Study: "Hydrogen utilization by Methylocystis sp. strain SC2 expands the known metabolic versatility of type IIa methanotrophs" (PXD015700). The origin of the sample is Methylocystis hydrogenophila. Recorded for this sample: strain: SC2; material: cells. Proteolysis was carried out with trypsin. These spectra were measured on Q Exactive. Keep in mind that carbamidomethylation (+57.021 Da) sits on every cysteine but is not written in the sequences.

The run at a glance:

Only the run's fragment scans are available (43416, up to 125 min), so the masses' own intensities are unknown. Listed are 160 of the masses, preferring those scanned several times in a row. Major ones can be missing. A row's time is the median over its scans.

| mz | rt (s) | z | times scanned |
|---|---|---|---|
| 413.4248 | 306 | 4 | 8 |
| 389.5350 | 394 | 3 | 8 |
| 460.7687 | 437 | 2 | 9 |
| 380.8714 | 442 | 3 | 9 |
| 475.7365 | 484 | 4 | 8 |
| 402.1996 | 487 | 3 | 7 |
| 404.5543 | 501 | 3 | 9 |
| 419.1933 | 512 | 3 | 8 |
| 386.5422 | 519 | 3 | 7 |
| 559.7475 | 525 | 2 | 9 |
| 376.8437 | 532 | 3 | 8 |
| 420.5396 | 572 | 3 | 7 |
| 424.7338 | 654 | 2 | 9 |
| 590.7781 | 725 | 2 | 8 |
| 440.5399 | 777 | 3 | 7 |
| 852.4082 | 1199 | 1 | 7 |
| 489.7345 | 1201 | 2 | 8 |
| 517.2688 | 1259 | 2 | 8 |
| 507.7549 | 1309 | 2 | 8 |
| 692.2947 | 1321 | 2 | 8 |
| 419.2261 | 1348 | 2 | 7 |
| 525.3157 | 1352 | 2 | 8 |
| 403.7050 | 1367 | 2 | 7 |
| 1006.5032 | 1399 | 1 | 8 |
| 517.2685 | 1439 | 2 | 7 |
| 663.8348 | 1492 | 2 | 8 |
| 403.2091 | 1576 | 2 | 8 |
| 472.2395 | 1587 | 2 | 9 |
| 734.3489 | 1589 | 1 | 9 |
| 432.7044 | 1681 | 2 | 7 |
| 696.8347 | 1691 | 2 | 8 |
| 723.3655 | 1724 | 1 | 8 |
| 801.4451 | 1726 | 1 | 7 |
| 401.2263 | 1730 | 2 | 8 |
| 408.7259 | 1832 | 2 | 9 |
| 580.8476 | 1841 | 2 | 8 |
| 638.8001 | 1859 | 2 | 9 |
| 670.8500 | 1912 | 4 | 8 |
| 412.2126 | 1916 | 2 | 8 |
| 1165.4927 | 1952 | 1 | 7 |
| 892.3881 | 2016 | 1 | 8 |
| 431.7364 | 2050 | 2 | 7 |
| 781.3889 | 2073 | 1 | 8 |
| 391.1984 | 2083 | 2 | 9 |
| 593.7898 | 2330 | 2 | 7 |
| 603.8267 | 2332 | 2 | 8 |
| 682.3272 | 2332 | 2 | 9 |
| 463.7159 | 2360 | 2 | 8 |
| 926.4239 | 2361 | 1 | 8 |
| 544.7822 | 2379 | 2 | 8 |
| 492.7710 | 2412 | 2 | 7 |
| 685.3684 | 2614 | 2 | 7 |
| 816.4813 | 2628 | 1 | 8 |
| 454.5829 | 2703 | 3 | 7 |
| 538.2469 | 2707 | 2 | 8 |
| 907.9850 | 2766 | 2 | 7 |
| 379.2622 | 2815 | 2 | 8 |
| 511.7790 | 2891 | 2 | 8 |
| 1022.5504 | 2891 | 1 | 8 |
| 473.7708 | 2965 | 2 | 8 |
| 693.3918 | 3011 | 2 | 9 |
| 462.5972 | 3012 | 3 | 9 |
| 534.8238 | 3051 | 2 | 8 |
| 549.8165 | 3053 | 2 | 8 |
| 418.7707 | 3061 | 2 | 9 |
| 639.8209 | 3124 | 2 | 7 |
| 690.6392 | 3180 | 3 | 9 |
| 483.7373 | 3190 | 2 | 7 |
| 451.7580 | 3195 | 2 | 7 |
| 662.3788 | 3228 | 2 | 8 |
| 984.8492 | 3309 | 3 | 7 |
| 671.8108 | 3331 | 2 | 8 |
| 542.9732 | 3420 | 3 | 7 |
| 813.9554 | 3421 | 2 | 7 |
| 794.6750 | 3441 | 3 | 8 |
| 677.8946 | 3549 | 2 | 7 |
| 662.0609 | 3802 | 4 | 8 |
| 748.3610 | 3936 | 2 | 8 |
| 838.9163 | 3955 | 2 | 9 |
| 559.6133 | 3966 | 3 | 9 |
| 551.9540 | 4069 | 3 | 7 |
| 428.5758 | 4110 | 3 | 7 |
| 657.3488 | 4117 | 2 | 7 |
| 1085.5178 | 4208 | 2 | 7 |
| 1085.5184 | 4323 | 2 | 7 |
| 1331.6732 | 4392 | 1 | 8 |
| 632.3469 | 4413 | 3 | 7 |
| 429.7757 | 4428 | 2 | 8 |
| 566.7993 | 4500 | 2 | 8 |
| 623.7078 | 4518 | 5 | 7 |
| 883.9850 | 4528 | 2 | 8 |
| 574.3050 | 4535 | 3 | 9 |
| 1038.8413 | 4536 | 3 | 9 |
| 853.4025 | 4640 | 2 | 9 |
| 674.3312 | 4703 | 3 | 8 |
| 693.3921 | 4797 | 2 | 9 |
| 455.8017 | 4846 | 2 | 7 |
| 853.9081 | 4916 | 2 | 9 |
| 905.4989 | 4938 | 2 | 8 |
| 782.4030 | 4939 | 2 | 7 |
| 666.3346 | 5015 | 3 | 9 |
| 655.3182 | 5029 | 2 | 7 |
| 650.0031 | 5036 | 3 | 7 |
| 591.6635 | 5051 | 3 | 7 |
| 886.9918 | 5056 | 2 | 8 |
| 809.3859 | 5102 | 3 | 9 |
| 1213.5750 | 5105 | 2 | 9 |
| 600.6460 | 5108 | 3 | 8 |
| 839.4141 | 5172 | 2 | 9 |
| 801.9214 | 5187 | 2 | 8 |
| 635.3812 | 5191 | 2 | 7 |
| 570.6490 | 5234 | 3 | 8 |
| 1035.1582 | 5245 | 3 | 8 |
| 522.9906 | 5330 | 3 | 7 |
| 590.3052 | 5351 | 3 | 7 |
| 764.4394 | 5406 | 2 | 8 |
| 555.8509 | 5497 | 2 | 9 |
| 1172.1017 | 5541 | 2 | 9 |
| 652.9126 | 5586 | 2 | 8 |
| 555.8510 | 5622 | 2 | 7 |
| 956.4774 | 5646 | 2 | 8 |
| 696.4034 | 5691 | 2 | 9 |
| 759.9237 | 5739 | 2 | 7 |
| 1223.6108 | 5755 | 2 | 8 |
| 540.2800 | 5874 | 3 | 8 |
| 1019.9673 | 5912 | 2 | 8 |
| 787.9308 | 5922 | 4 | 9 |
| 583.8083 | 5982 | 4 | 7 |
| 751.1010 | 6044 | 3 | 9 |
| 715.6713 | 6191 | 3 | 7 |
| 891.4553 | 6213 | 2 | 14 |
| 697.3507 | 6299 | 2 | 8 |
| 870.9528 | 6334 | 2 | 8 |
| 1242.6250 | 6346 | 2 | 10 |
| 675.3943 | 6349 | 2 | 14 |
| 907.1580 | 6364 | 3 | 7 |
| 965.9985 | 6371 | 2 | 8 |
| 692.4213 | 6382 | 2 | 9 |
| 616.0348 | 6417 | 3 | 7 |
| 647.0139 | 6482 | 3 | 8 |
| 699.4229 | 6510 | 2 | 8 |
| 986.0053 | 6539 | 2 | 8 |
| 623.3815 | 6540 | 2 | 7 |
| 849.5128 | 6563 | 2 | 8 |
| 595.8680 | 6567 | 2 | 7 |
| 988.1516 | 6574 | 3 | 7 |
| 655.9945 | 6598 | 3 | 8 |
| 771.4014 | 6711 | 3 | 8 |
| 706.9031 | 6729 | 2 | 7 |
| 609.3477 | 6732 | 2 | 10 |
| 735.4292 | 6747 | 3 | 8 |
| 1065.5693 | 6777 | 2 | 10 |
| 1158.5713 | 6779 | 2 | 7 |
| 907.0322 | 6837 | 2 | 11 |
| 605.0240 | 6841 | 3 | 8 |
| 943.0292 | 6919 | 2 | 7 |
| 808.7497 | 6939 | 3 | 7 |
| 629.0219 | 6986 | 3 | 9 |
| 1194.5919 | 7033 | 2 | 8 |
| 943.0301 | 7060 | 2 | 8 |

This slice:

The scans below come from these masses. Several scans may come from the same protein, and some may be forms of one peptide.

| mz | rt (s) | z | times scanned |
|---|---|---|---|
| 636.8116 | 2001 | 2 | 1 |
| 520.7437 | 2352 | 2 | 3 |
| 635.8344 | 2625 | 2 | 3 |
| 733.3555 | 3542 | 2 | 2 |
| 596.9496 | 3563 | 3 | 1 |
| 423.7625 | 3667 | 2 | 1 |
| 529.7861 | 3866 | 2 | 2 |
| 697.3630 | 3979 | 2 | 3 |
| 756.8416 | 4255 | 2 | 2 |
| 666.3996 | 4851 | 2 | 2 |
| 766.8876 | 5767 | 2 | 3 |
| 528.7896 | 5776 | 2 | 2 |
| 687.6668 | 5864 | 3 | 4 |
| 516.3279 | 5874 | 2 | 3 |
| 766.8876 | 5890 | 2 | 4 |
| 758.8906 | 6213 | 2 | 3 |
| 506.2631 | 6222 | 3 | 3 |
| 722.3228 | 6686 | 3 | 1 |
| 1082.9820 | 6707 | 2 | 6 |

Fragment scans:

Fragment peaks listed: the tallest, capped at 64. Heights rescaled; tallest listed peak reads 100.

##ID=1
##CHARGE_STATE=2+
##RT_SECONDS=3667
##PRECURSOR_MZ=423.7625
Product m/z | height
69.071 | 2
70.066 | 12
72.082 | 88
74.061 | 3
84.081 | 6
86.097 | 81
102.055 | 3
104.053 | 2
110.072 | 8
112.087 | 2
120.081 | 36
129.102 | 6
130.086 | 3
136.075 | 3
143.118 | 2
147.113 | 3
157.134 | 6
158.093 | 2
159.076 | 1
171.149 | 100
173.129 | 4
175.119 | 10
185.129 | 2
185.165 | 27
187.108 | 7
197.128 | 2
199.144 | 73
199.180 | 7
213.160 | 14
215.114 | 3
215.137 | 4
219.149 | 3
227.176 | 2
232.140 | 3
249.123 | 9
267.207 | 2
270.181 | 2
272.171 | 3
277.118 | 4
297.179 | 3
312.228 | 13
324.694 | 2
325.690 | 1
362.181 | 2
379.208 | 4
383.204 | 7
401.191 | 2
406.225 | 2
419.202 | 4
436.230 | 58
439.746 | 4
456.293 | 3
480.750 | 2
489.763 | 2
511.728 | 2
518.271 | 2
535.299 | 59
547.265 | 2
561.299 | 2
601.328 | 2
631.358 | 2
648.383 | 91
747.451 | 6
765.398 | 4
What each peak is: 171.149 is a2 | 648.383 is y6 | 72.082 is immonium V | 86.097 is immonium L/I | 199.144 is b2 | 535.299 is y5 | 436.230 is y4 | 120.081 is immonium F | 185.165 is internal-VI-CO | 213.160 is internal-VI | 312.228 is b3 | 175.119 is y1 | 747.451 is y7 | 379.208 is y3 | 419.202 is y4-NH3 | 215.114 is y2-NH3 | 232.140 is y2 | 362.181 is y3-NH3 | 158.093 is y1-NH3 | 631.358 is y6-NH3 | 112.087 is immonium R-NH3 | 518.271 is y5-NH3 | 270.181 is internal-IVG | 324.694 is y6 2+
Proposed peptide: VVIVGFGR (99%)

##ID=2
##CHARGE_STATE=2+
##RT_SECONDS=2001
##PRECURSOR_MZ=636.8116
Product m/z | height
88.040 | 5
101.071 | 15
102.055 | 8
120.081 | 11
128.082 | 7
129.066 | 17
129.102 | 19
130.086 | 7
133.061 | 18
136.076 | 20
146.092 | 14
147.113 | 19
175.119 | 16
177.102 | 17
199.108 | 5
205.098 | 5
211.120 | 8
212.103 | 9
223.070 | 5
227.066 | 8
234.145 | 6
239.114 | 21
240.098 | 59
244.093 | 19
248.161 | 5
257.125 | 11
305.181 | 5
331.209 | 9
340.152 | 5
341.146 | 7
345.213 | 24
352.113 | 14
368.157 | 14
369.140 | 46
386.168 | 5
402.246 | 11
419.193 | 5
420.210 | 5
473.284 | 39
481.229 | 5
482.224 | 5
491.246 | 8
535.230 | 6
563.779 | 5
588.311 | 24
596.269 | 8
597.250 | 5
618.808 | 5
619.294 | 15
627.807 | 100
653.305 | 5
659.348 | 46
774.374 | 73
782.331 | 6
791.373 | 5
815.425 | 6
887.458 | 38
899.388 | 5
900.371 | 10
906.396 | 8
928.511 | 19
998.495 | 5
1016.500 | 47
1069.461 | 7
What each peak is: 627.807 is prec-H2O 2+ | 774.374 is y8 | 240.098 is b2-NH3 | 1016.500 is y10 | 369.140 is b3-NH3 | 659.348 is y7 | 473.284 is y5 | 887.458 is y9 | 588.311 is y6 | 239.114 is b2-H2O | 129.066 is internal-AG | 175.119 is y1 | 101.071 is a1 | 368.157 is b3-H2O | 402.246 is y4 | 257.125 is b2 | 331.209 is y3 | 596.269 is b5-H2O | 102.055 is immonium E | 782.331 is b7-H2O | 998.495 is y10-H2O | 482.224 is b4-NH3 | 597.250 is b5-NH3 | 88.040 is immonium D | 386.168 is b3 | 563.779 is y11-H2O 2+
Proposed peptide: QQELDADAAGVR (99%)

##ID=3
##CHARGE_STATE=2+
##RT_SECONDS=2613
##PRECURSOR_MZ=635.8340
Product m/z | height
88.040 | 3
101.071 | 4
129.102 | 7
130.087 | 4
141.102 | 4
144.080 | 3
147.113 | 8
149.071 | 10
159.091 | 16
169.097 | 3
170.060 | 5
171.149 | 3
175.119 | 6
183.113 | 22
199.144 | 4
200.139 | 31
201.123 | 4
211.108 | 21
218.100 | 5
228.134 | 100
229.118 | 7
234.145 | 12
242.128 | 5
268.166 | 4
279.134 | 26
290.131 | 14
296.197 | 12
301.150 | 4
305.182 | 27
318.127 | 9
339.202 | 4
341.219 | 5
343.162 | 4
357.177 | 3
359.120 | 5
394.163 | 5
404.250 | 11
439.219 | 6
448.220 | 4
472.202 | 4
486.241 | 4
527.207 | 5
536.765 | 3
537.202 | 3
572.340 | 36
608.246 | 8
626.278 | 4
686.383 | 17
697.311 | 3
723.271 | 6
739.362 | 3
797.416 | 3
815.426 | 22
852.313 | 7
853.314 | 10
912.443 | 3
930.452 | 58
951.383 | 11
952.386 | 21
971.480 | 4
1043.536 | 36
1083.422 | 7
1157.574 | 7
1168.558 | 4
What each peak is: 228.134 is b2 | 930.452 is y9 | 1043.536 is y10 | 572.340 is y6 | 200.139 is a2 | 305.182 is y3 | 815.426 is y8 | 211.108 is b2-NH3 | 686.383 is y7 | 234.145 is y2 | 404.250 is y4 | 147.113 is y1 | 1157.574 is y11 | 129.102 is y1-H2O | 229.118 is internal-ID | 439.219 is b4-NH3 | 341.219 is b3 | 359.120 is internal-DEN | 141.102 is internal-PA-CO | 472.202 is internal-NIDE | 130.087 is y1-NH3 | 201.123 is internal-ID-CO | 343.162 is internal-NID | 339.202 is internal-PAVA | 268.166 is internal-PAV | 797.416 is y8-H2O | 169.097 is internal-PA | 912.443 is y9-H2O | 88.040 is immonium D
Proposed peptide: LNIDENPAVASK (99%)

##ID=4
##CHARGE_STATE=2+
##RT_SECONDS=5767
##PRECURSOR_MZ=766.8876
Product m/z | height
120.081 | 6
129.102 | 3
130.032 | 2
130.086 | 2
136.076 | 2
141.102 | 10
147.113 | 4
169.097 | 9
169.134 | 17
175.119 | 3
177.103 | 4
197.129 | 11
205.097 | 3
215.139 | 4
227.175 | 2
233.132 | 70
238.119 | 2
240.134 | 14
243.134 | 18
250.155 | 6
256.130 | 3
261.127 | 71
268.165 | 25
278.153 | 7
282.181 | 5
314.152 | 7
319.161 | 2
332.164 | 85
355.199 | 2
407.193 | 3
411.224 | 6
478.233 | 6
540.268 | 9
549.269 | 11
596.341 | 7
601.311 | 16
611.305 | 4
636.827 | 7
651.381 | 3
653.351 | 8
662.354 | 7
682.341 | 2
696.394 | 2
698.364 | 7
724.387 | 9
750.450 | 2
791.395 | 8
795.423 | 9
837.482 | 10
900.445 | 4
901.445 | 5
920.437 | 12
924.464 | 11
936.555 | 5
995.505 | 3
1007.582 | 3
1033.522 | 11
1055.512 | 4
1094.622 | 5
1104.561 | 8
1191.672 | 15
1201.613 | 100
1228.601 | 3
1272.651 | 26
What each peak is: 1201.613 is y11 | 332.164 is b3 | 261.127 is b2 | 233.132 is a2 | 1272.651 is y12 | 268.165 is b3-CH4SO | 243.134 is internal-LE | 601.311 is y11 2+ | 240.134 is internal-APA | 920.437 is y8 | 1033.522 is y9 | 549.269 is y5 | 197.129 is b2-CH4SO | 141.102 is internal-AP-CO | 169.097 is internal-AP | 540.268 is internal-PALEE | 1104.561 is y10 | 791.395 is y7 | 653.351 is internal-PALEEI | 314.152 is b3-H2O | 278.153 is y2 | 636.827 is y12 2+ | 662.354 is y6 | 411.224 is internal-PALE | 478.233 is y4 | 282.181 is internal-IAP | 147.113 is y1 | 215.139 is internal-LE-CO | 129.102 is y1-H2O | 407.193 is y3 | 130.086 is y1-NH3
Proposed peptide: M[+15.9949]IAPALEEIAAEMK (99%)

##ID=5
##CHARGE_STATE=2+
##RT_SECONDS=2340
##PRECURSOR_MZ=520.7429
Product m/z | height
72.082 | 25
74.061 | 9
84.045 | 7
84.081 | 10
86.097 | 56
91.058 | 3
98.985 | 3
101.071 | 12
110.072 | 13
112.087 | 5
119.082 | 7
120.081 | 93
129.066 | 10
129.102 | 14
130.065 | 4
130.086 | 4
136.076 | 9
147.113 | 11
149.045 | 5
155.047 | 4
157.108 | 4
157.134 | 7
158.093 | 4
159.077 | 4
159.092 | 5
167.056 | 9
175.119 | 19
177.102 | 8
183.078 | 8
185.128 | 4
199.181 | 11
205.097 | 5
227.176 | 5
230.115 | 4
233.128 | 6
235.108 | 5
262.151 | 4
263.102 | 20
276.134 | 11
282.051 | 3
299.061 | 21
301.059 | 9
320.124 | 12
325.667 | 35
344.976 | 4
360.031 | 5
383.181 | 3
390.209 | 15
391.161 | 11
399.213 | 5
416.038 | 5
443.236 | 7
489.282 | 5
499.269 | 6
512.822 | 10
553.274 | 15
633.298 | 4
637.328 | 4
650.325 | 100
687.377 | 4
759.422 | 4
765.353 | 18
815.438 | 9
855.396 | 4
What each peak is: 650.325 is y6 | 120.081 is immonium F | 325.667 is y6 2+ | 263.102 is internal-FD | 175.119 is y1 | 765.353 is y7 | 553.274 is y5 | 390.209 is y4 | 320.124 is internal-GFD | 101.071 is a2 | 391.161 is b4 | 276.134 is b3 | 129.066 is b2 | 136.076 is immonium Y | 177.102 is internal-GF-CO | 205.097 is internal-GF | 235.108 is internal-FD-CO | 112.087 is immonium R-NH3 | 262.151 is y2 | 157.108 is y1-H2O | 159.077 is internal-AS | 633.298 is y6-NH3 | 158.093 is y1-NH3 | 383.181 is y7 2+
Proposed peptide: AGFDPYGASR (99%)

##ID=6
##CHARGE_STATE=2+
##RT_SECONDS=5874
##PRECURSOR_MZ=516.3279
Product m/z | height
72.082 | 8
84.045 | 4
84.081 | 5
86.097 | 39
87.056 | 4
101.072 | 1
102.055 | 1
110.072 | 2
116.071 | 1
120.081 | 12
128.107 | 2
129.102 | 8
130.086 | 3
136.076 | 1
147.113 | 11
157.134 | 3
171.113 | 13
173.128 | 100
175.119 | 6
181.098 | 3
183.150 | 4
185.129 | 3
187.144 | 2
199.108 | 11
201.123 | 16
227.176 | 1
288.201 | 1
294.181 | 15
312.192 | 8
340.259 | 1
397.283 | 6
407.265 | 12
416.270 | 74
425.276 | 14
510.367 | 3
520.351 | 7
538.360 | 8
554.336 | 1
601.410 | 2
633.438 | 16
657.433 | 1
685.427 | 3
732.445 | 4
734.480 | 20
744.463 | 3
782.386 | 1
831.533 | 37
What each peak is: 173.128 is a2 | 416.270 is y7 2+ | 86.097 is immonium L/I | 831.533 is y7 | 734.480 is y6 | 201.123 is b2 | 633.438 is y5 | 294.181 is y2 | 425.276 is internal-IPTL | 171.113 is internal-PT-CO | 407.265 is y3 | 120.081 is immonium F | 147.113 is y1 | 199.108 is internal-PT | 312.192 is internal-IPT | 129.102 is y1-H2O | 538.360 is internal-PTLII | 520.351 is y4 | 84.081 is immonium K-NH3 | 685.427 is internal-PTLIIF | 181.098 is internal-PT-H2O | 130.086 is y1-NH3 | 227.176 is internal-LI | 340.259 is internal-LII
Proposed peptide: SIPTLIIFK (50%); alternatively SIPTLILFK (50%)
The I/L forms fit the peaks equally well.

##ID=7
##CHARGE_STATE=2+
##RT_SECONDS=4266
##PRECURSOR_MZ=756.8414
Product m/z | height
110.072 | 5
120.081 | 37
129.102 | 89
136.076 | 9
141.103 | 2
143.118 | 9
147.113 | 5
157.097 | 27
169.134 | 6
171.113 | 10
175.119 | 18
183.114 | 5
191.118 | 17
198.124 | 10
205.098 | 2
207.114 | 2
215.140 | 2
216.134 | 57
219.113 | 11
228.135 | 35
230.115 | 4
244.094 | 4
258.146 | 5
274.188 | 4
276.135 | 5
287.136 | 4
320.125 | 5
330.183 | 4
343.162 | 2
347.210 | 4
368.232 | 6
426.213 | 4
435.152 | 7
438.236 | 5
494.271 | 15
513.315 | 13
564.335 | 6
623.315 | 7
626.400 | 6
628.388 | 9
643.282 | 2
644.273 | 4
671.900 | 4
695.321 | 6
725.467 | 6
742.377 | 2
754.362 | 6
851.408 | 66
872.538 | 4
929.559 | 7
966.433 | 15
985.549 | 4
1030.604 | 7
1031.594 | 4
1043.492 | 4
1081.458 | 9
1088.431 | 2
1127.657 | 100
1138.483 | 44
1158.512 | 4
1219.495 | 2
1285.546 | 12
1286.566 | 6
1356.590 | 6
What each peak is: 129.102 is a2 | 851.408 is y7 | 1138.483 is y10 | 120.081 is immonium F | 228.135 is b3 | 157.097 is b2 | 175.119 is y1 | 191.118 is internal-AF-CO | 494.271 is y4 | 966.433 is y8 | 1285.546 is y11 | 219.113 is internal-AF | 171.113 is internal-VA | 136.076 is immonium Y | 143.118 is internal-VA-CO | 1081.458 is y9 | 435.152 is internal-FGDD | 623.315 is y5 | 1356.590 is y12 | 754.362 is y6 | 276.135 is internal-AFG | 320.125 is internal-FGD | 274.188 is y2 | 426.213 is y7 2+ | 644.273 is b7-H2O | 643.282 is y11 2+ | 205.098 is internal-FG
Proposed peptide: GVAFGDDPMEGYVR (99%)

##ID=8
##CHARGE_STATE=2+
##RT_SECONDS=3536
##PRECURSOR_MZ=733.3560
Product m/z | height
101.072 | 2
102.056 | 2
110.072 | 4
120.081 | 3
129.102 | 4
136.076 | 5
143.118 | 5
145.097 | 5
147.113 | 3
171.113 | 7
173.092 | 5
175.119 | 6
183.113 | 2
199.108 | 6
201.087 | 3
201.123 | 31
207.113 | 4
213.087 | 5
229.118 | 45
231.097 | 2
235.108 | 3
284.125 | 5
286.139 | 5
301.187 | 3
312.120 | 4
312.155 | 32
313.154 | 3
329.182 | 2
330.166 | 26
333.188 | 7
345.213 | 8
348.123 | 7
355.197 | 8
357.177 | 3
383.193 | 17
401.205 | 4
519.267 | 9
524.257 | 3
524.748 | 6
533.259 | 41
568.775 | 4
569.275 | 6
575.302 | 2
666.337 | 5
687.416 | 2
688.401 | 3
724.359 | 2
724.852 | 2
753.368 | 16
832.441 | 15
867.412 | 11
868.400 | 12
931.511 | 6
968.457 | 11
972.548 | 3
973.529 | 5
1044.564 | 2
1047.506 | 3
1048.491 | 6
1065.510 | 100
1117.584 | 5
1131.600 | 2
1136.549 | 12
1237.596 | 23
What each peak is: 1065.510 is y9 | 229.118 is b2 | 533.259 is y9 2+ | 312.155 is b3-H2O | 201.123 is a2 | 330.166 is b3 | 1237.596 is y11 | 383.193 is b4-H2O | 753.368 is y6 | 1136.549 is y10 | 867.412 is y7 | 968.457 is y8 | 519.267 is y4 | 171.113 is internal-PT-CO | 333.188 is y3 | 524.748 is y9-NH3 2+ | 199.108 is internal-PT | 175.119 is y1 | 1048.491 is y9-NH3 | 569.275 is y10 2+ 13C | 145.097 is internal-TA-CO | 666.337 is y5 | 173.092 is internal-TA | 213.087 is internal-ET-H2O | 568.775 is y10 2+ | 207.113 is internal-SF-CO | 401.205 is b4 | 1047.506 is y9-H2O | 524.257 is y9-H2O 2+ | 235.108 is internal-SF | 120.081 is immonium F | 231.097 is internal-ET | 102.056 is immonium E
Proposed peptide: VETAPTNSFWGTR (99%)

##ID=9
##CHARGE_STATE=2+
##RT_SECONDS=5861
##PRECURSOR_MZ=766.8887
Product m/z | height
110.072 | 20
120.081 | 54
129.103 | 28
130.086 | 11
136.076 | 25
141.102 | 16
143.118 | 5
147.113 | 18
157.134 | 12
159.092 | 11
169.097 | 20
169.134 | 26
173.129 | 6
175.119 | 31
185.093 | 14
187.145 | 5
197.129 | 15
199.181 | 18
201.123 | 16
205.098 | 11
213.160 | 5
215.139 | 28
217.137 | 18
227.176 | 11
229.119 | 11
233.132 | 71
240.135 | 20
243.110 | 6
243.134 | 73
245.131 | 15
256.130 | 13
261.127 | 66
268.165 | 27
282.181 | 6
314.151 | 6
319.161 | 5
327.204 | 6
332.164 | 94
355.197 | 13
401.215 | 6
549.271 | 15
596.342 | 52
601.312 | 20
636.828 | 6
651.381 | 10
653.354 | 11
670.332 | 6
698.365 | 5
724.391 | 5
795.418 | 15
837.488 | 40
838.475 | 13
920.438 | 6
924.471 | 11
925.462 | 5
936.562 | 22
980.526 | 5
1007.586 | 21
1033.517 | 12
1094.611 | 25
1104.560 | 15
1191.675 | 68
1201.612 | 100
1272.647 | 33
Same precursor as scan 4, but 2 min later. Shared peaks include scan 4's y5, y8, y9, y10, y11, y11 2+, y12 and y12 2+.
What each peak is: 1201.612 is y11 | 332.164 is b3 | 233.132 is a2 | 261.127 is b2 | 1272.647 is y12 | 129.103 is y1-H2O | 268.165 is b3-CH4SO | 601.312 is y11 2+ | 240.135 is internal-APA | 147.113 is y1 | 1104.560 is y10 | 549.271 is y5 | 197.129 is b2-CH4SO | 1033.517 is y9 | 653.354 is internal-PALEEI | 130.086 is y1-NH3 | 314.151 is b3-H2O | 282.181 is internal-IAP | 636.828 is y12 2+ | 920.438 is y8
Proposed peptide: M[+15.9949]IAPALEEIAAEMK (99%)

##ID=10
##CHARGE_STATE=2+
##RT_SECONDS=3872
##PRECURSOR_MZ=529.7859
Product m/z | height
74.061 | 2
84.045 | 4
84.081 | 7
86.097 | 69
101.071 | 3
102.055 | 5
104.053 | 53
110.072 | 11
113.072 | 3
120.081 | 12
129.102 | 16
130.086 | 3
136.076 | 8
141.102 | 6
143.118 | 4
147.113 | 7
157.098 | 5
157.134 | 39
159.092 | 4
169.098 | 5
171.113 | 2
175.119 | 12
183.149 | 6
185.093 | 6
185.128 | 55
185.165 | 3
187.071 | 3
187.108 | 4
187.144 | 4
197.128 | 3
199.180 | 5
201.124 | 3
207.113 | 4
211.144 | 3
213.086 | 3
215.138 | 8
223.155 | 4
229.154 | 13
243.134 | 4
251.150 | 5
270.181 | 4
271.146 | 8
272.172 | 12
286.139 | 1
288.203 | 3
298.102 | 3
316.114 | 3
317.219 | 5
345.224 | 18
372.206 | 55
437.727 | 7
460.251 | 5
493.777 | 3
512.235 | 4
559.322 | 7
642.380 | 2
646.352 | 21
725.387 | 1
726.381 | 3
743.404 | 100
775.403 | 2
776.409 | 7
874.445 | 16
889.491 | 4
What each peak is: 743.404 is y7 | 86.097 is immonium L/I | 185.128 is b2 | 372.206 is y7 2+ | 104.053 is immonium M | 157.134 is a2 | 646.352 is y6 | 345.224 is y3 | 874.445 is y8 | 175.119 is y1 | 437.727 is y8 2+ | 559.322 is y5 | 185.093 is internal-PS | 169.098 is internal-SV-H2O | 157.098 is internal-PS-CO | 460.251 is y4 | 143.118 is internal-GL-CO | 187.108 is internal-SV | 726.381 is y7-NH3 | 288.203 is y2 | 171.113 is internal-GL | 286.139 is internal-DGL | 725.387 is y7-H2O
Proposed peptide: ALMPSVDGLR (90%); alternatively AIMPSVDGLR (5%)
The I/L forms fit the peaks equally well.

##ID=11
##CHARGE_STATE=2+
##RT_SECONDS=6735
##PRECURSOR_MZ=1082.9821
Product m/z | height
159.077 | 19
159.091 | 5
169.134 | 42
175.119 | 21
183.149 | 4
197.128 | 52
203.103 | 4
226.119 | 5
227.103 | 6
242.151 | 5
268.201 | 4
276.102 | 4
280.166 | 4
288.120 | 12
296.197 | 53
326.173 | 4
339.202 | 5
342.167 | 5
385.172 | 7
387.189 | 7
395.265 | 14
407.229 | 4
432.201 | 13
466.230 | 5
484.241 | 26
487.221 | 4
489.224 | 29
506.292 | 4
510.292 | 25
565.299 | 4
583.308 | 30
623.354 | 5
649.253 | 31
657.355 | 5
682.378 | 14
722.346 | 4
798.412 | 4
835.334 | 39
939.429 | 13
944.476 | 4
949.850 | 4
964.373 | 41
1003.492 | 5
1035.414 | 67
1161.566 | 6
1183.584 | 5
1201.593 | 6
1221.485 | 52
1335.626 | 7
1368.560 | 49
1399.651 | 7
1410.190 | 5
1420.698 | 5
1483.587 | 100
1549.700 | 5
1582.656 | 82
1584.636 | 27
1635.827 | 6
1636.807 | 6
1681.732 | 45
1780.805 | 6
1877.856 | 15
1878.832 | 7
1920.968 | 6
What each peak is: 1483.587 is y11 | 1582.656 is y12 | 1035.414 is y8 | 296.197 is internal-PVV | 197.128 is internal-PV | 1221.485 is y9 | 1368.560 is y10 | 1681.732 is y13 | 169.134 is internal-PV-CO | 964.373 is y7 | 835.334 is y6 | 649.253 is y5 | 583.308 is b6 | 489.224 is y4 | 484.241 is b5 | 510.292 is internal-PVVVD | 175.119 is y1 | 159.077 is b2 | 1877.856 is y15 | 395.265 is internal-PVVV | 682.378 is b7 | 432.201 is y3 | 939.429 is y15 2+ | 288.120 is b3 | 385.172 is b4 | 227.103 is internal-EP | 1780.805 is y14 | 1201.593 is b11 | 159.091 is immonium W | 466.230 is b5-H2O | 1183.584 is b11-H2O | 326.173 is internal-EPV | 944.476 is b9 | 565.299 is b6-H2O
Proposed peptide: SAEPVVVDFWAEWCGPCR (99%)

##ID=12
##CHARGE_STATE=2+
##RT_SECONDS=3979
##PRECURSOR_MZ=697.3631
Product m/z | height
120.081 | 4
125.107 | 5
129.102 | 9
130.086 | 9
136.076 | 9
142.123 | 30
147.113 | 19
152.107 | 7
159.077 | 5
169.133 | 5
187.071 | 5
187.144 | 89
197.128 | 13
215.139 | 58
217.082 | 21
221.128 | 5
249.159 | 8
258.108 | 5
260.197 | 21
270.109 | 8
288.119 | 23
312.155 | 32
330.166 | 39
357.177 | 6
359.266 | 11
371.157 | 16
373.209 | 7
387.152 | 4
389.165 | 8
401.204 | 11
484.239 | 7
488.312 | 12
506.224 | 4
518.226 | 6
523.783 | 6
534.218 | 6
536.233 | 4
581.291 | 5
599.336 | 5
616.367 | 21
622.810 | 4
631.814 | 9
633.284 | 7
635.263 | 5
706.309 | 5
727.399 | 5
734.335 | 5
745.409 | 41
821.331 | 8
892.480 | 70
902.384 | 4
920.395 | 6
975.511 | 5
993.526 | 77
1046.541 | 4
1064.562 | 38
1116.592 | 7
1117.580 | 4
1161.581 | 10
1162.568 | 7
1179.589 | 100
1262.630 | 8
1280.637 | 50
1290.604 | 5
What each peak is: 1179.589 is y10 | 187.144 is a2 | 993.526 is y8 | 892.480 is y7 | 215.139 is b2 | 1280.637 is y11 | 745.409 is y6 | 330.166 is b3 | 1064.562 is y9 | 312.155 is b3-H2O | 288.119 is internal-TDA | 616.367 is y5 | 217.082 is internal-TD | 260.197 is y2 | 147.113 is y1 | 197.128 is b2-H2O | 488.312 is y4 | 359.266 is y3 | 401.204 is b4 | 1161.581 is y10-H2O | 631.814 is y11-H2O 2+ | 129.102 is y1-H2O | 130.086 is y1-NH3 | 270.109 is internal-TDA-H2O | 1262.630 is y11-H2O | 389.165 is internal-TDAT | 484.239 is b5-H2O | 373.209 is y6 2+ | 1162.568 is y10-NH3 | 534.218 is internal-FEQE | 523.783 is y9-H2O 2+ | 357.177 is internal-QEV | 727.399 is y6-H2O | 187.071 is internal-DA | 975.511 is y8-H2O | 159.077 is internal-DA-CO | 258.108 is internal-EQ | 599.336 is y5-NH3 | 581.291 is y10-H2O 2+ | 387.152 is internal-EQE | 120.081 is immonium F | 506.224 is internal-TFEQ
Proposed peptide: ITDATFEQEVLK (99%)

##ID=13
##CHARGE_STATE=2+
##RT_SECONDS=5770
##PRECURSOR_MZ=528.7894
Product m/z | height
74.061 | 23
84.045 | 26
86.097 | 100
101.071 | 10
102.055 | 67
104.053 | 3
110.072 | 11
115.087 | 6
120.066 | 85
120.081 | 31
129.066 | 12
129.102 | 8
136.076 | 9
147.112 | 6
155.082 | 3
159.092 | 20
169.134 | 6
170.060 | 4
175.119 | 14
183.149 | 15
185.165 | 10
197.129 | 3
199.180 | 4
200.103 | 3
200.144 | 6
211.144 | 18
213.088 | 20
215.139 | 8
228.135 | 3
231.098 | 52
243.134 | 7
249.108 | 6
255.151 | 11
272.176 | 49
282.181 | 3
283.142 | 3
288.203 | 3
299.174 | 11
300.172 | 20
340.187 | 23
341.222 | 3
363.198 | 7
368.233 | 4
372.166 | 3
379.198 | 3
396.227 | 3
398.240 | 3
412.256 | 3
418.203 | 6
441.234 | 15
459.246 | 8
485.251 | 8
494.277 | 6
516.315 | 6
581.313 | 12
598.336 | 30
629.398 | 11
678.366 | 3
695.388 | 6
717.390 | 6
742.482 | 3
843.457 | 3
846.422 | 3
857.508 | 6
What each peak is: 86.097 is immonium L/I | 120.066 is y1 | 102.055 is y1-H2O | 231.098 is y2-H2O | 272.176 is a2 | 598.336 is b5 | 84.045 is immonium E-H2O | 340.187 is internal-PLE | 74.061 is immonium T | 300.172 is b2 | 159.092 is immonium W | 211.144 is internal-PL | 183.149 is internal-PL-CO | 441.234 is y4-H2O | 581.313 is b5-NH3 | 299.174 is internal-LNA | 459.246 is y4 | 215.139 is internal-LE-CO | 243.134 is internal-LE | 695.388 is b6 | 249.108 is y2 | 412.256 is internal-ILNA | 678.366 is b6-NH3 | 341.222 is internal-ILN | 228.135 is internal-LN | 283.142 is internal-NAP | 282.181 is internal-APL | 396.227 is internal-LNAP
Proposed peptide: WILNAPLET (98%)
Probable second peptide in the scan: GAADILDLIR/2 at m/z 528.81, with 129.066 is b2 | 175.119 is y1 | 200.103 is b3 | 288.203 is y2 | 516.315 is y4 | 629.398 is y5 | 742.482 is y6 | 857.508 is y7

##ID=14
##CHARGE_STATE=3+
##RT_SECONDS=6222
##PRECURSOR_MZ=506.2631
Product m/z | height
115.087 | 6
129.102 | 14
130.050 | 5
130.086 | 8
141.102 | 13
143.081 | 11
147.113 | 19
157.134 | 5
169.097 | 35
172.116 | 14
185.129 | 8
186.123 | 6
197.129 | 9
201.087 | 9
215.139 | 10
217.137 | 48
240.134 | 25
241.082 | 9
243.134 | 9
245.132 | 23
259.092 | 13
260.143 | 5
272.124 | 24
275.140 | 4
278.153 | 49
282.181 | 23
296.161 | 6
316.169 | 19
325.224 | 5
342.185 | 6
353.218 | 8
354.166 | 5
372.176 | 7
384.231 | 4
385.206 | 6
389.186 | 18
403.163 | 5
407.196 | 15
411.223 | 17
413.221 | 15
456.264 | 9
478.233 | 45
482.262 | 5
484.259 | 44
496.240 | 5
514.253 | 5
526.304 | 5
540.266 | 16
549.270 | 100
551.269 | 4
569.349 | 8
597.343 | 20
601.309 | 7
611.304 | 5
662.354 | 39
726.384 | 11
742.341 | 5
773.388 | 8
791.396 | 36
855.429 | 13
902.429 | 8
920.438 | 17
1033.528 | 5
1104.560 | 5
Relative to scan 4, the neutral mass is about 15.99 Da lighter. The peaks in common include scan 4's y4, y5, y6, y7, y8, y9, y10 and y11 2+. Moved by the same mass: that scan's b2 to 245.132, b3 to 316.169.
What each peak is: 549.270 is y5 | 278.153 is y2 | 217.137 is a2 | 478.233 is y4 | 484.259 is b5 | 662.354 is y6 | 791.396 is y7 | 169.097 is internal-AP | 240.134 is internal-APA | 272.124 is internal-AAE | 245.132 is b2 | 282.181 is internal-IAP | 597.343 is b6 | 316.169 is b3 | 147.113 is y1 | 389.186 is y3-H2O | 920.438 is y8 | 411.223 is internal-PALE | 540.266 is internal-PALEE | 407.196 is y3 | 413.221 is b4 | 129.102 is y1-H2O | 141.102 is internal-AP-CO | 855.429 is b8 | 259.092 is internal-EE | 143.081 is internal-AA | 726.384 is b7 | 215.139 is internal-LE-CO | 456.264 is a5 | 243.134 is internal-LE | 241.082 is internal-EE-H2O | 201.087 is internal-AE | 353.218 is internal-IAPA | 902.429 is y8-H2O | 130.086 is y1-NH3 | 773.388 is y7-H2O | 569.349 is a6 | 185.129 is internal-IA | 601.309 is y11 2+ | 372.176 is internal-LEE | 115.087 is internal-AA-CO | 385.206 is internal-EIAA | 354.166 is internal-LEE-H2O | 157.134 is internal-IA-CO | 260.143 is y2-H2O | 1033.528 is y9 | 1104.560 is y10 | 403.163 is internal-AAEM | 275.140 is y5 2+
Proposed peptide: MIAPALEEIAAEMK (99%)

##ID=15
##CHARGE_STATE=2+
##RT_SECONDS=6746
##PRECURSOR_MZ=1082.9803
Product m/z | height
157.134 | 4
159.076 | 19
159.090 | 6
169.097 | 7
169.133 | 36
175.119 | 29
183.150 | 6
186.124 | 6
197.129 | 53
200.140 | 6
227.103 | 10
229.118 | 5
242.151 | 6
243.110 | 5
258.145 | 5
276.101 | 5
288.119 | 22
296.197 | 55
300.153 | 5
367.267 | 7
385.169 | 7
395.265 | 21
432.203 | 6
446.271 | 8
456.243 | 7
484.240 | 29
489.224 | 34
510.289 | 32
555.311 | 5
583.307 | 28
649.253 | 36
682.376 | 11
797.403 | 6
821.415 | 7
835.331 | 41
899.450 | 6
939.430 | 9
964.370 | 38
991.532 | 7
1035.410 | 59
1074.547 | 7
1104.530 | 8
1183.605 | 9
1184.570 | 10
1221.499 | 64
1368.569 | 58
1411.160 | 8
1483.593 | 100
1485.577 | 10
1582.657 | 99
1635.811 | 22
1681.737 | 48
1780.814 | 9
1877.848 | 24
Same precursor as scan 11 and at about the same time. Shared peaks include that scan's y9, y10, y11, y12, y13, y14, y15 and y15 2+.
What each peak is: 1483.593 is y11 | 1582.657 is y12 | 1221.499 is y9 | 1035.410 is y8 | 1368.569 is y10 | 296.197 is internal-PVV | 197.129 is internal-PV | 1681.737 is y13 | 835.331 is y6 | 964.370 is y7 | 649.253 is y5 | 169.133 is internal-PV-CO | 489.224 is y4 | 510.289 is internal-PVVVD | 175.119 is y1 | 484.240 is b5 | 583.307 is b6 | 1877.848 is y15 | 288.119 is b3 | 395.265 is internal-PVVV | 159.076 is b2 | 682.376 is b7 | 227.103 is internal-EP | 1780.814 is y14 | 939.430 is y15 2+ | 456.243 is a5 | 385.169 is b4 | 159.090 is immonium W | 432.203 is y3 | 797.403 is b8 | 555.311 is a6
Proposed peptide: SAEPVVVDFWAEWCGPCR (99%)

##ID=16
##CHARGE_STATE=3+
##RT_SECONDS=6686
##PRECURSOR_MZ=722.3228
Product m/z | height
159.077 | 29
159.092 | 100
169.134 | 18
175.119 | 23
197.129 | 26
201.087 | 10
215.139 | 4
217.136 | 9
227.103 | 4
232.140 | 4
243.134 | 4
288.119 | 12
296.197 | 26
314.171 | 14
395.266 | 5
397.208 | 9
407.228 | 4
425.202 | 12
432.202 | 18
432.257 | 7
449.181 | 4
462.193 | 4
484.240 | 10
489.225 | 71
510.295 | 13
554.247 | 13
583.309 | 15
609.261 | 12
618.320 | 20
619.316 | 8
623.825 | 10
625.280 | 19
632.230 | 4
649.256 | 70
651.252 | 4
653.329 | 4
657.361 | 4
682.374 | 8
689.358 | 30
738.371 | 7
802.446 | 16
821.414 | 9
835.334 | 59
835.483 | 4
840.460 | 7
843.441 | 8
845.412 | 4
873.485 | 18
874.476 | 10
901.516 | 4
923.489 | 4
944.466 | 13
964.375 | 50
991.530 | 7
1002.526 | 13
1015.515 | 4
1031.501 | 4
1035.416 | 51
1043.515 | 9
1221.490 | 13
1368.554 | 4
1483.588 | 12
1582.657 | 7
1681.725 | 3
Same neutral mass as scan 15, at another charge. Recurring here: scan 15's y6, y7, y8, y9, y10, y11, y12 and y13.
What each peak is: 159.092 is immonium W | 489.225 is y4 | 649.256 is y5 | 835.334 is y6 | 1035.416 is y8 | 964.375 is y7 | 159.077 is b2 | 296.197 is internal-PVV | 197.129 is internal-PV | 175.119 is y1 | 432.202 is y3 | 169.134 is internal-PV-CO | 583.309 is b6 | 314.171 is internal-VVD | 1221.490 is y9 | 510.295 is internal-PVVVD | 944.466 is b9 | 1483.588 is y11 | 288.119 is b3 | 201.087 is internal-AE | 484.240 is b5 | 397.208 is internal-AEPV | 682.374 is b7 | 1582.657 is y12 | 395.266 is internal-PVVV | 227.103 is internal-EP | 632.230 is y5-NH3 | 449.181 is internal-DFW | 657.361 is internal-PVVVDF | 1368.554 is y10 | 1681.725 is y13
Proposed peptide: SAEPVVVDFWAEWCGPCR (99%)

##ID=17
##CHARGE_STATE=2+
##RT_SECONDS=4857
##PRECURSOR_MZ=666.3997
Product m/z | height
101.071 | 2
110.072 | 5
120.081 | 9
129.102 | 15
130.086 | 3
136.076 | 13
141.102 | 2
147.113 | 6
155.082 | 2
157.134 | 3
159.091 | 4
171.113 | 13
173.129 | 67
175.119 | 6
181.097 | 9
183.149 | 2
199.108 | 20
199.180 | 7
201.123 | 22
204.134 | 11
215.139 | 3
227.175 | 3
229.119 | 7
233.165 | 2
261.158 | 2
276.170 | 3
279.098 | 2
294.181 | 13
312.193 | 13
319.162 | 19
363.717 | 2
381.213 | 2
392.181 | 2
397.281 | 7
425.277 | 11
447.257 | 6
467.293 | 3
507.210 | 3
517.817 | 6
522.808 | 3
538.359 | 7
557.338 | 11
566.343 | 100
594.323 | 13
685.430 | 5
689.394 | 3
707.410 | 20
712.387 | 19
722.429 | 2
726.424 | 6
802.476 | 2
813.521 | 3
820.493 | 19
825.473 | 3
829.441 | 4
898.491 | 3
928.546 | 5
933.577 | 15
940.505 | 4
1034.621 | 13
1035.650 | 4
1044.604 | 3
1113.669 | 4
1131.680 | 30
What each peak is: 566.343 is y10 2+ | 173.129 is a2 | 1131.680 is y10 | 201.123 is b2 | 199.108 is internal-PT | 707.410 is y6 | 820.493 is y7 | 319.162 is y3 | 933.577 is y8 | 129.102 is y1-H2O | 312.193 is internal-IPT | 594.323 is y5 | 171.113 is internal-PT-CO | 1034.621 is y9 | 294.181 is internal-IPT-H2O | 425.277 is internal-IPTL | 204.134 is y2 | 557.338 is y10-H2O 2+ | 120.081 is immonium F | 181.097 is internal-PT-H2O | 538.359 is internal-PTLII | 199.180 is internal-LI-CO | 147.113 is y1 | 517.817 is y9 2+ | 447.257 is y4 | 685.430 is internal-PTLIIF | 1113.669 is y10-H2O | 467.293 is y8 2+ | 227.175 is internal-LI | 689.394 is y6-H2O | 215.139 is internal-TL | 130.086 is y1-NH3 | 276.170 is internal-FK | 261.158 is internal-IF | 381.213 is b4-H2O | 802.476 is y7-H2O | 233.165 is internal-IF-CO
Proposed peptide: SIPTLIIFKDGK (50%); alternatively SIPTLILFKDGK (50%)
The I/L forms fit the peaks equally well.

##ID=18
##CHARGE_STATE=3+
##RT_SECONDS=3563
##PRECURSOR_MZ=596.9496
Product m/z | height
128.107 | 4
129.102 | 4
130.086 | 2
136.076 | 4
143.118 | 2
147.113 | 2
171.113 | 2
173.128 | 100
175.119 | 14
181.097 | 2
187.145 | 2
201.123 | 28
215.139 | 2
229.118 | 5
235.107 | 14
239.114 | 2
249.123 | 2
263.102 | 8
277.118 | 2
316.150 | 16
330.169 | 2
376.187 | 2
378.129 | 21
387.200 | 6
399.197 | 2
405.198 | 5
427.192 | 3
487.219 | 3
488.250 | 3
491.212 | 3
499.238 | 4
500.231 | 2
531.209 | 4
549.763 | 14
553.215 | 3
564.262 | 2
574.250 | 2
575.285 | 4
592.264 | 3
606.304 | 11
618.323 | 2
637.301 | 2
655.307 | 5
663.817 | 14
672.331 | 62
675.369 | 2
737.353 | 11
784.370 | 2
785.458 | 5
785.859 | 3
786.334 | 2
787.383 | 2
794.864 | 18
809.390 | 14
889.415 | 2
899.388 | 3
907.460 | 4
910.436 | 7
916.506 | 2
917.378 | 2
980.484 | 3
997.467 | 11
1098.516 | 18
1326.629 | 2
What each peak is: 173.128 is a2 | 672.331 is y6 | 201.123 is b2 | 378.129 is internal-DFD | 794.864 is y14 2+ | 1098.516 is y10 | 316.150 is b3 | 175.119 is y1 | 663.817 is y12 2+ | 235.107 is internal-DF-CO | 549.763 is y10 2+ | 809.390 is y7 | 606.304 is y11 2+ | 997.467 is y9 | 737.353 is y13 2+ | 263.102 is internal-DF | 910.436 is y8 | 387.200 is y3 | 229.118 is internal-LD | 405.198 is y7 2+ | 655.307 is y6-NH3 | 499.238 is y9 2+ | 427.192 is internal-TSTH | 491.212 is internal-LDFD | 785.859 is y14-H2O 2+ | 488.250 is y4 | 187.145 is internal-IT-CO | 215.139 is internal-IT | 239.114 is internal-TH | 330.169 is internal-DIT | 1326.629 is y12 | 376.187 is internal-LDF
Proposed peptide: SLDFDITSTHPSTPDR (99%)

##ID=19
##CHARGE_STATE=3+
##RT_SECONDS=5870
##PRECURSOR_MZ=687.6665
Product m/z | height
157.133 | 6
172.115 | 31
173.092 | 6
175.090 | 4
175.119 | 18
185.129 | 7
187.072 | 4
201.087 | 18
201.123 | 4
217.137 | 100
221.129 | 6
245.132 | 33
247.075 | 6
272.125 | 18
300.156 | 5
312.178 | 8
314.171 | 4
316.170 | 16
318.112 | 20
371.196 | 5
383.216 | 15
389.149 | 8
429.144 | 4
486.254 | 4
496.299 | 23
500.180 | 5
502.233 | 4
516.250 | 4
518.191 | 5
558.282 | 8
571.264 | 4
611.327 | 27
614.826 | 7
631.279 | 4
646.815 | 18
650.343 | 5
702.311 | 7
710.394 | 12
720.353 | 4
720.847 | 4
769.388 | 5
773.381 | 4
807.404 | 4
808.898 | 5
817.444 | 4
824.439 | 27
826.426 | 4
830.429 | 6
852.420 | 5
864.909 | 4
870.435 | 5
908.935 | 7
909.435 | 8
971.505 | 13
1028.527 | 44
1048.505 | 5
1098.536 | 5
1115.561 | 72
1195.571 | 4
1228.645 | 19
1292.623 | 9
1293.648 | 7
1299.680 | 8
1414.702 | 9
What each peak is: -
Proposed peptide: no peptide assigned

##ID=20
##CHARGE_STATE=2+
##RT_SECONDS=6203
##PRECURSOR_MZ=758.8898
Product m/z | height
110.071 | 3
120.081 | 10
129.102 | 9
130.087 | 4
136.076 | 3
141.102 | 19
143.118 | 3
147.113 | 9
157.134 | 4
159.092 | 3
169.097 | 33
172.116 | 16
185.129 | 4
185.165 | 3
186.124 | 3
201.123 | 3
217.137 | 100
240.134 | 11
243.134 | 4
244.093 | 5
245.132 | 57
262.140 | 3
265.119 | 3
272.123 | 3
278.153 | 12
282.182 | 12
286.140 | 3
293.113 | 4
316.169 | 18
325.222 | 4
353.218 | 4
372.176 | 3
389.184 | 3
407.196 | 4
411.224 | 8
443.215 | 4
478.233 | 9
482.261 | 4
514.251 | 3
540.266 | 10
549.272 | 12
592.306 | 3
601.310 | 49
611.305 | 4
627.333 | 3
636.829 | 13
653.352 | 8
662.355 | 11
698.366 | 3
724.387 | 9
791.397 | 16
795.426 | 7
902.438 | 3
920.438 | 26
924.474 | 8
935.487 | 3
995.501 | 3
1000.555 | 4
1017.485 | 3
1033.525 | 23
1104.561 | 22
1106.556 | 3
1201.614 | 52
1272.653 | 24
The same neutral mass as scan 14, in a different charge state and at about the same time. Shared peaks include scan 14's y4, y5, y6, y7, y8, y9, y10 and y11 2+.
What each peak is: 217.137 is a2 | 245.132 is b2 | 1201.614 is y11 | 601.310 is y11 2+ | 169.097 is internal-AP | 920.438 is y8 | 1272.653 is y12 | 1033.525 is y9 | 1104.561 is y10 | 141.102 is internal-AP-CO | 316.169 is b3 | 791.397 is y7 | 636.829 is y12 2+ | 278.153 is y2 | 549.272 is y5 | 282.182 is internal-IAP | 240.134 is internal-APA | 662.355 is y6 | 540.266 is internal-PALEE | 147.113 is y1 | 478.233 is y4 | 129.102 is y1-H2O | 411.224 is internal-PALE | 653.352 is internal-PALEEI | 130.087 is y1-NH3 | 443.215 is internal-ALEE | 243.134 is internal-LE | 353.218 is internal-IAPA | 157.134 is internal-IA-CO | 185.129 is internal-IA | 407.196 is y3 | 592.306 is y11-H2O 2+ | 272.123 is internal-AAE | 389.184 is y3-H2O | 372.176 is internal-LEE
Proposed peptide: MIAPALEEIAAEMK (99%)

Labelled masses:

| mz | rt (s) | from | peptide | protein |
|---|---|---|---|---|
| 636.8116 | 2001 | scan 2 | QQELDADAAGVR | M48 family metalloprotease (A0ABX6ELP9) |
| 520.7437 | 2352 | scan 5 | AGFDPYGASR | M48 family metalloprotease (A0ABX6ELP9) |
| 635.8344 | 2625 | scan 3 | LNIDENPAVASK | Thioredoxin (A0A9W6GRQ8) |
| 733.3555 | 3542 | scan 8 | VETAPTNSFWGTR | VOC family protein (A0A3G8M3Q7) |
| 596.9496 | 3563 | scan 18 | SLDFDITSTHPSTPDR | M48 family metalloprotease (A0ABX6ELP9) |
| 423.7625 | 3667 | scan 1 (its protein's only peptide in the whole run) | VVIVGFGR | Potassium transporter TrkA (A0A9W6GRG5) (rests on one peptide) |
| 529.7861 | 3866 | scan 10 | ALMPSVDGLR | VOC family protein (A0A3G8M3Q7) |
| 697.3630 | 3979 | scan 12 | ITDATFEQEVLK | Thioredoxin (A0A9W6GRQ8) |
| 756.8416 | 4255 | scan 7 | GVAFGDDPMEGYVR | M48 family metalloprotease (A0ABX6ELP9) |
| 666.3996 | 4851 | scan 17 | SIPTLIIFKDGK (I or L uncertain) | Thioredoxin (A0A9W6GRQ8) |
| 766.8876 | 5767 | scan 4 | M[+15.9949]IAPALEEIAAEMK | Thioredoxin (A0A9W6GRQ8) |
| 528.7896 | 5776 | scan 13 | WILNAPLET | VOC family protein (A0A3G8M3Q7) |
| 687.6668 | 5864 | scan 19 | unknown | - |
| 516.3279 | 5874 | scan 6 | SIPTLIIFK (I or L uncertain) | Thioredoxin (A0A9W6GRQ8) |
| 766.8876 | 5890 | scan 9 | M[+15.9949]IAPALEEIAAEMK | Thioredoxin (A0A9W6GRQ8) |
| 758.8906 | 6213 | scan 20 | MIAPALEEIAAEMK | Thioredoxin (A0A9W6GRQ8) |
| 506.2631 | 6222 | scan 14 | MIAPALEEIAAEMK | Thioredoxin (A0A9W6GRQ8) |
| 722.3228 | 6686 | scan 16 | SAEPVVVDFWAEWCGPCR | Thioredoxin (A0A9W6GRQ8) |
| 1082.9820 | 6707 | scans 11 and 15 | SAEPVVVDFWAEWCGPCR | Thioredoxin (A0A9W6GRQ8) |

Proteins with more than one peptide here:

- Scans 2, 5, 7 and 18: 4 peptides of M48 family metalloprotease (F7D13_16125, A0ABX6ELP9, Methylocystis rosea). These scans cover residues 191-202, 207-216, 237-252 and 282-295 of its 489 residues.
- Scans 3, 4, 6, 9, 11, 12, 14, 15, 16, 17 and 20: 6 peptides of Thioredoxin (trxA_1, A0A9W6GRQ8, Methylocystis echinoides). These scans cover residues 6-49, 57-68 and 73-84 of its 106 residues.
- Scans 8, 10 and 13: 3 peptides of VOC family protein (EHO51_07545, A0A3G8M3Q7, Methylocystis rosea). These scans cover residues 34-43, 105-117 and 129-137 of its 137 residues.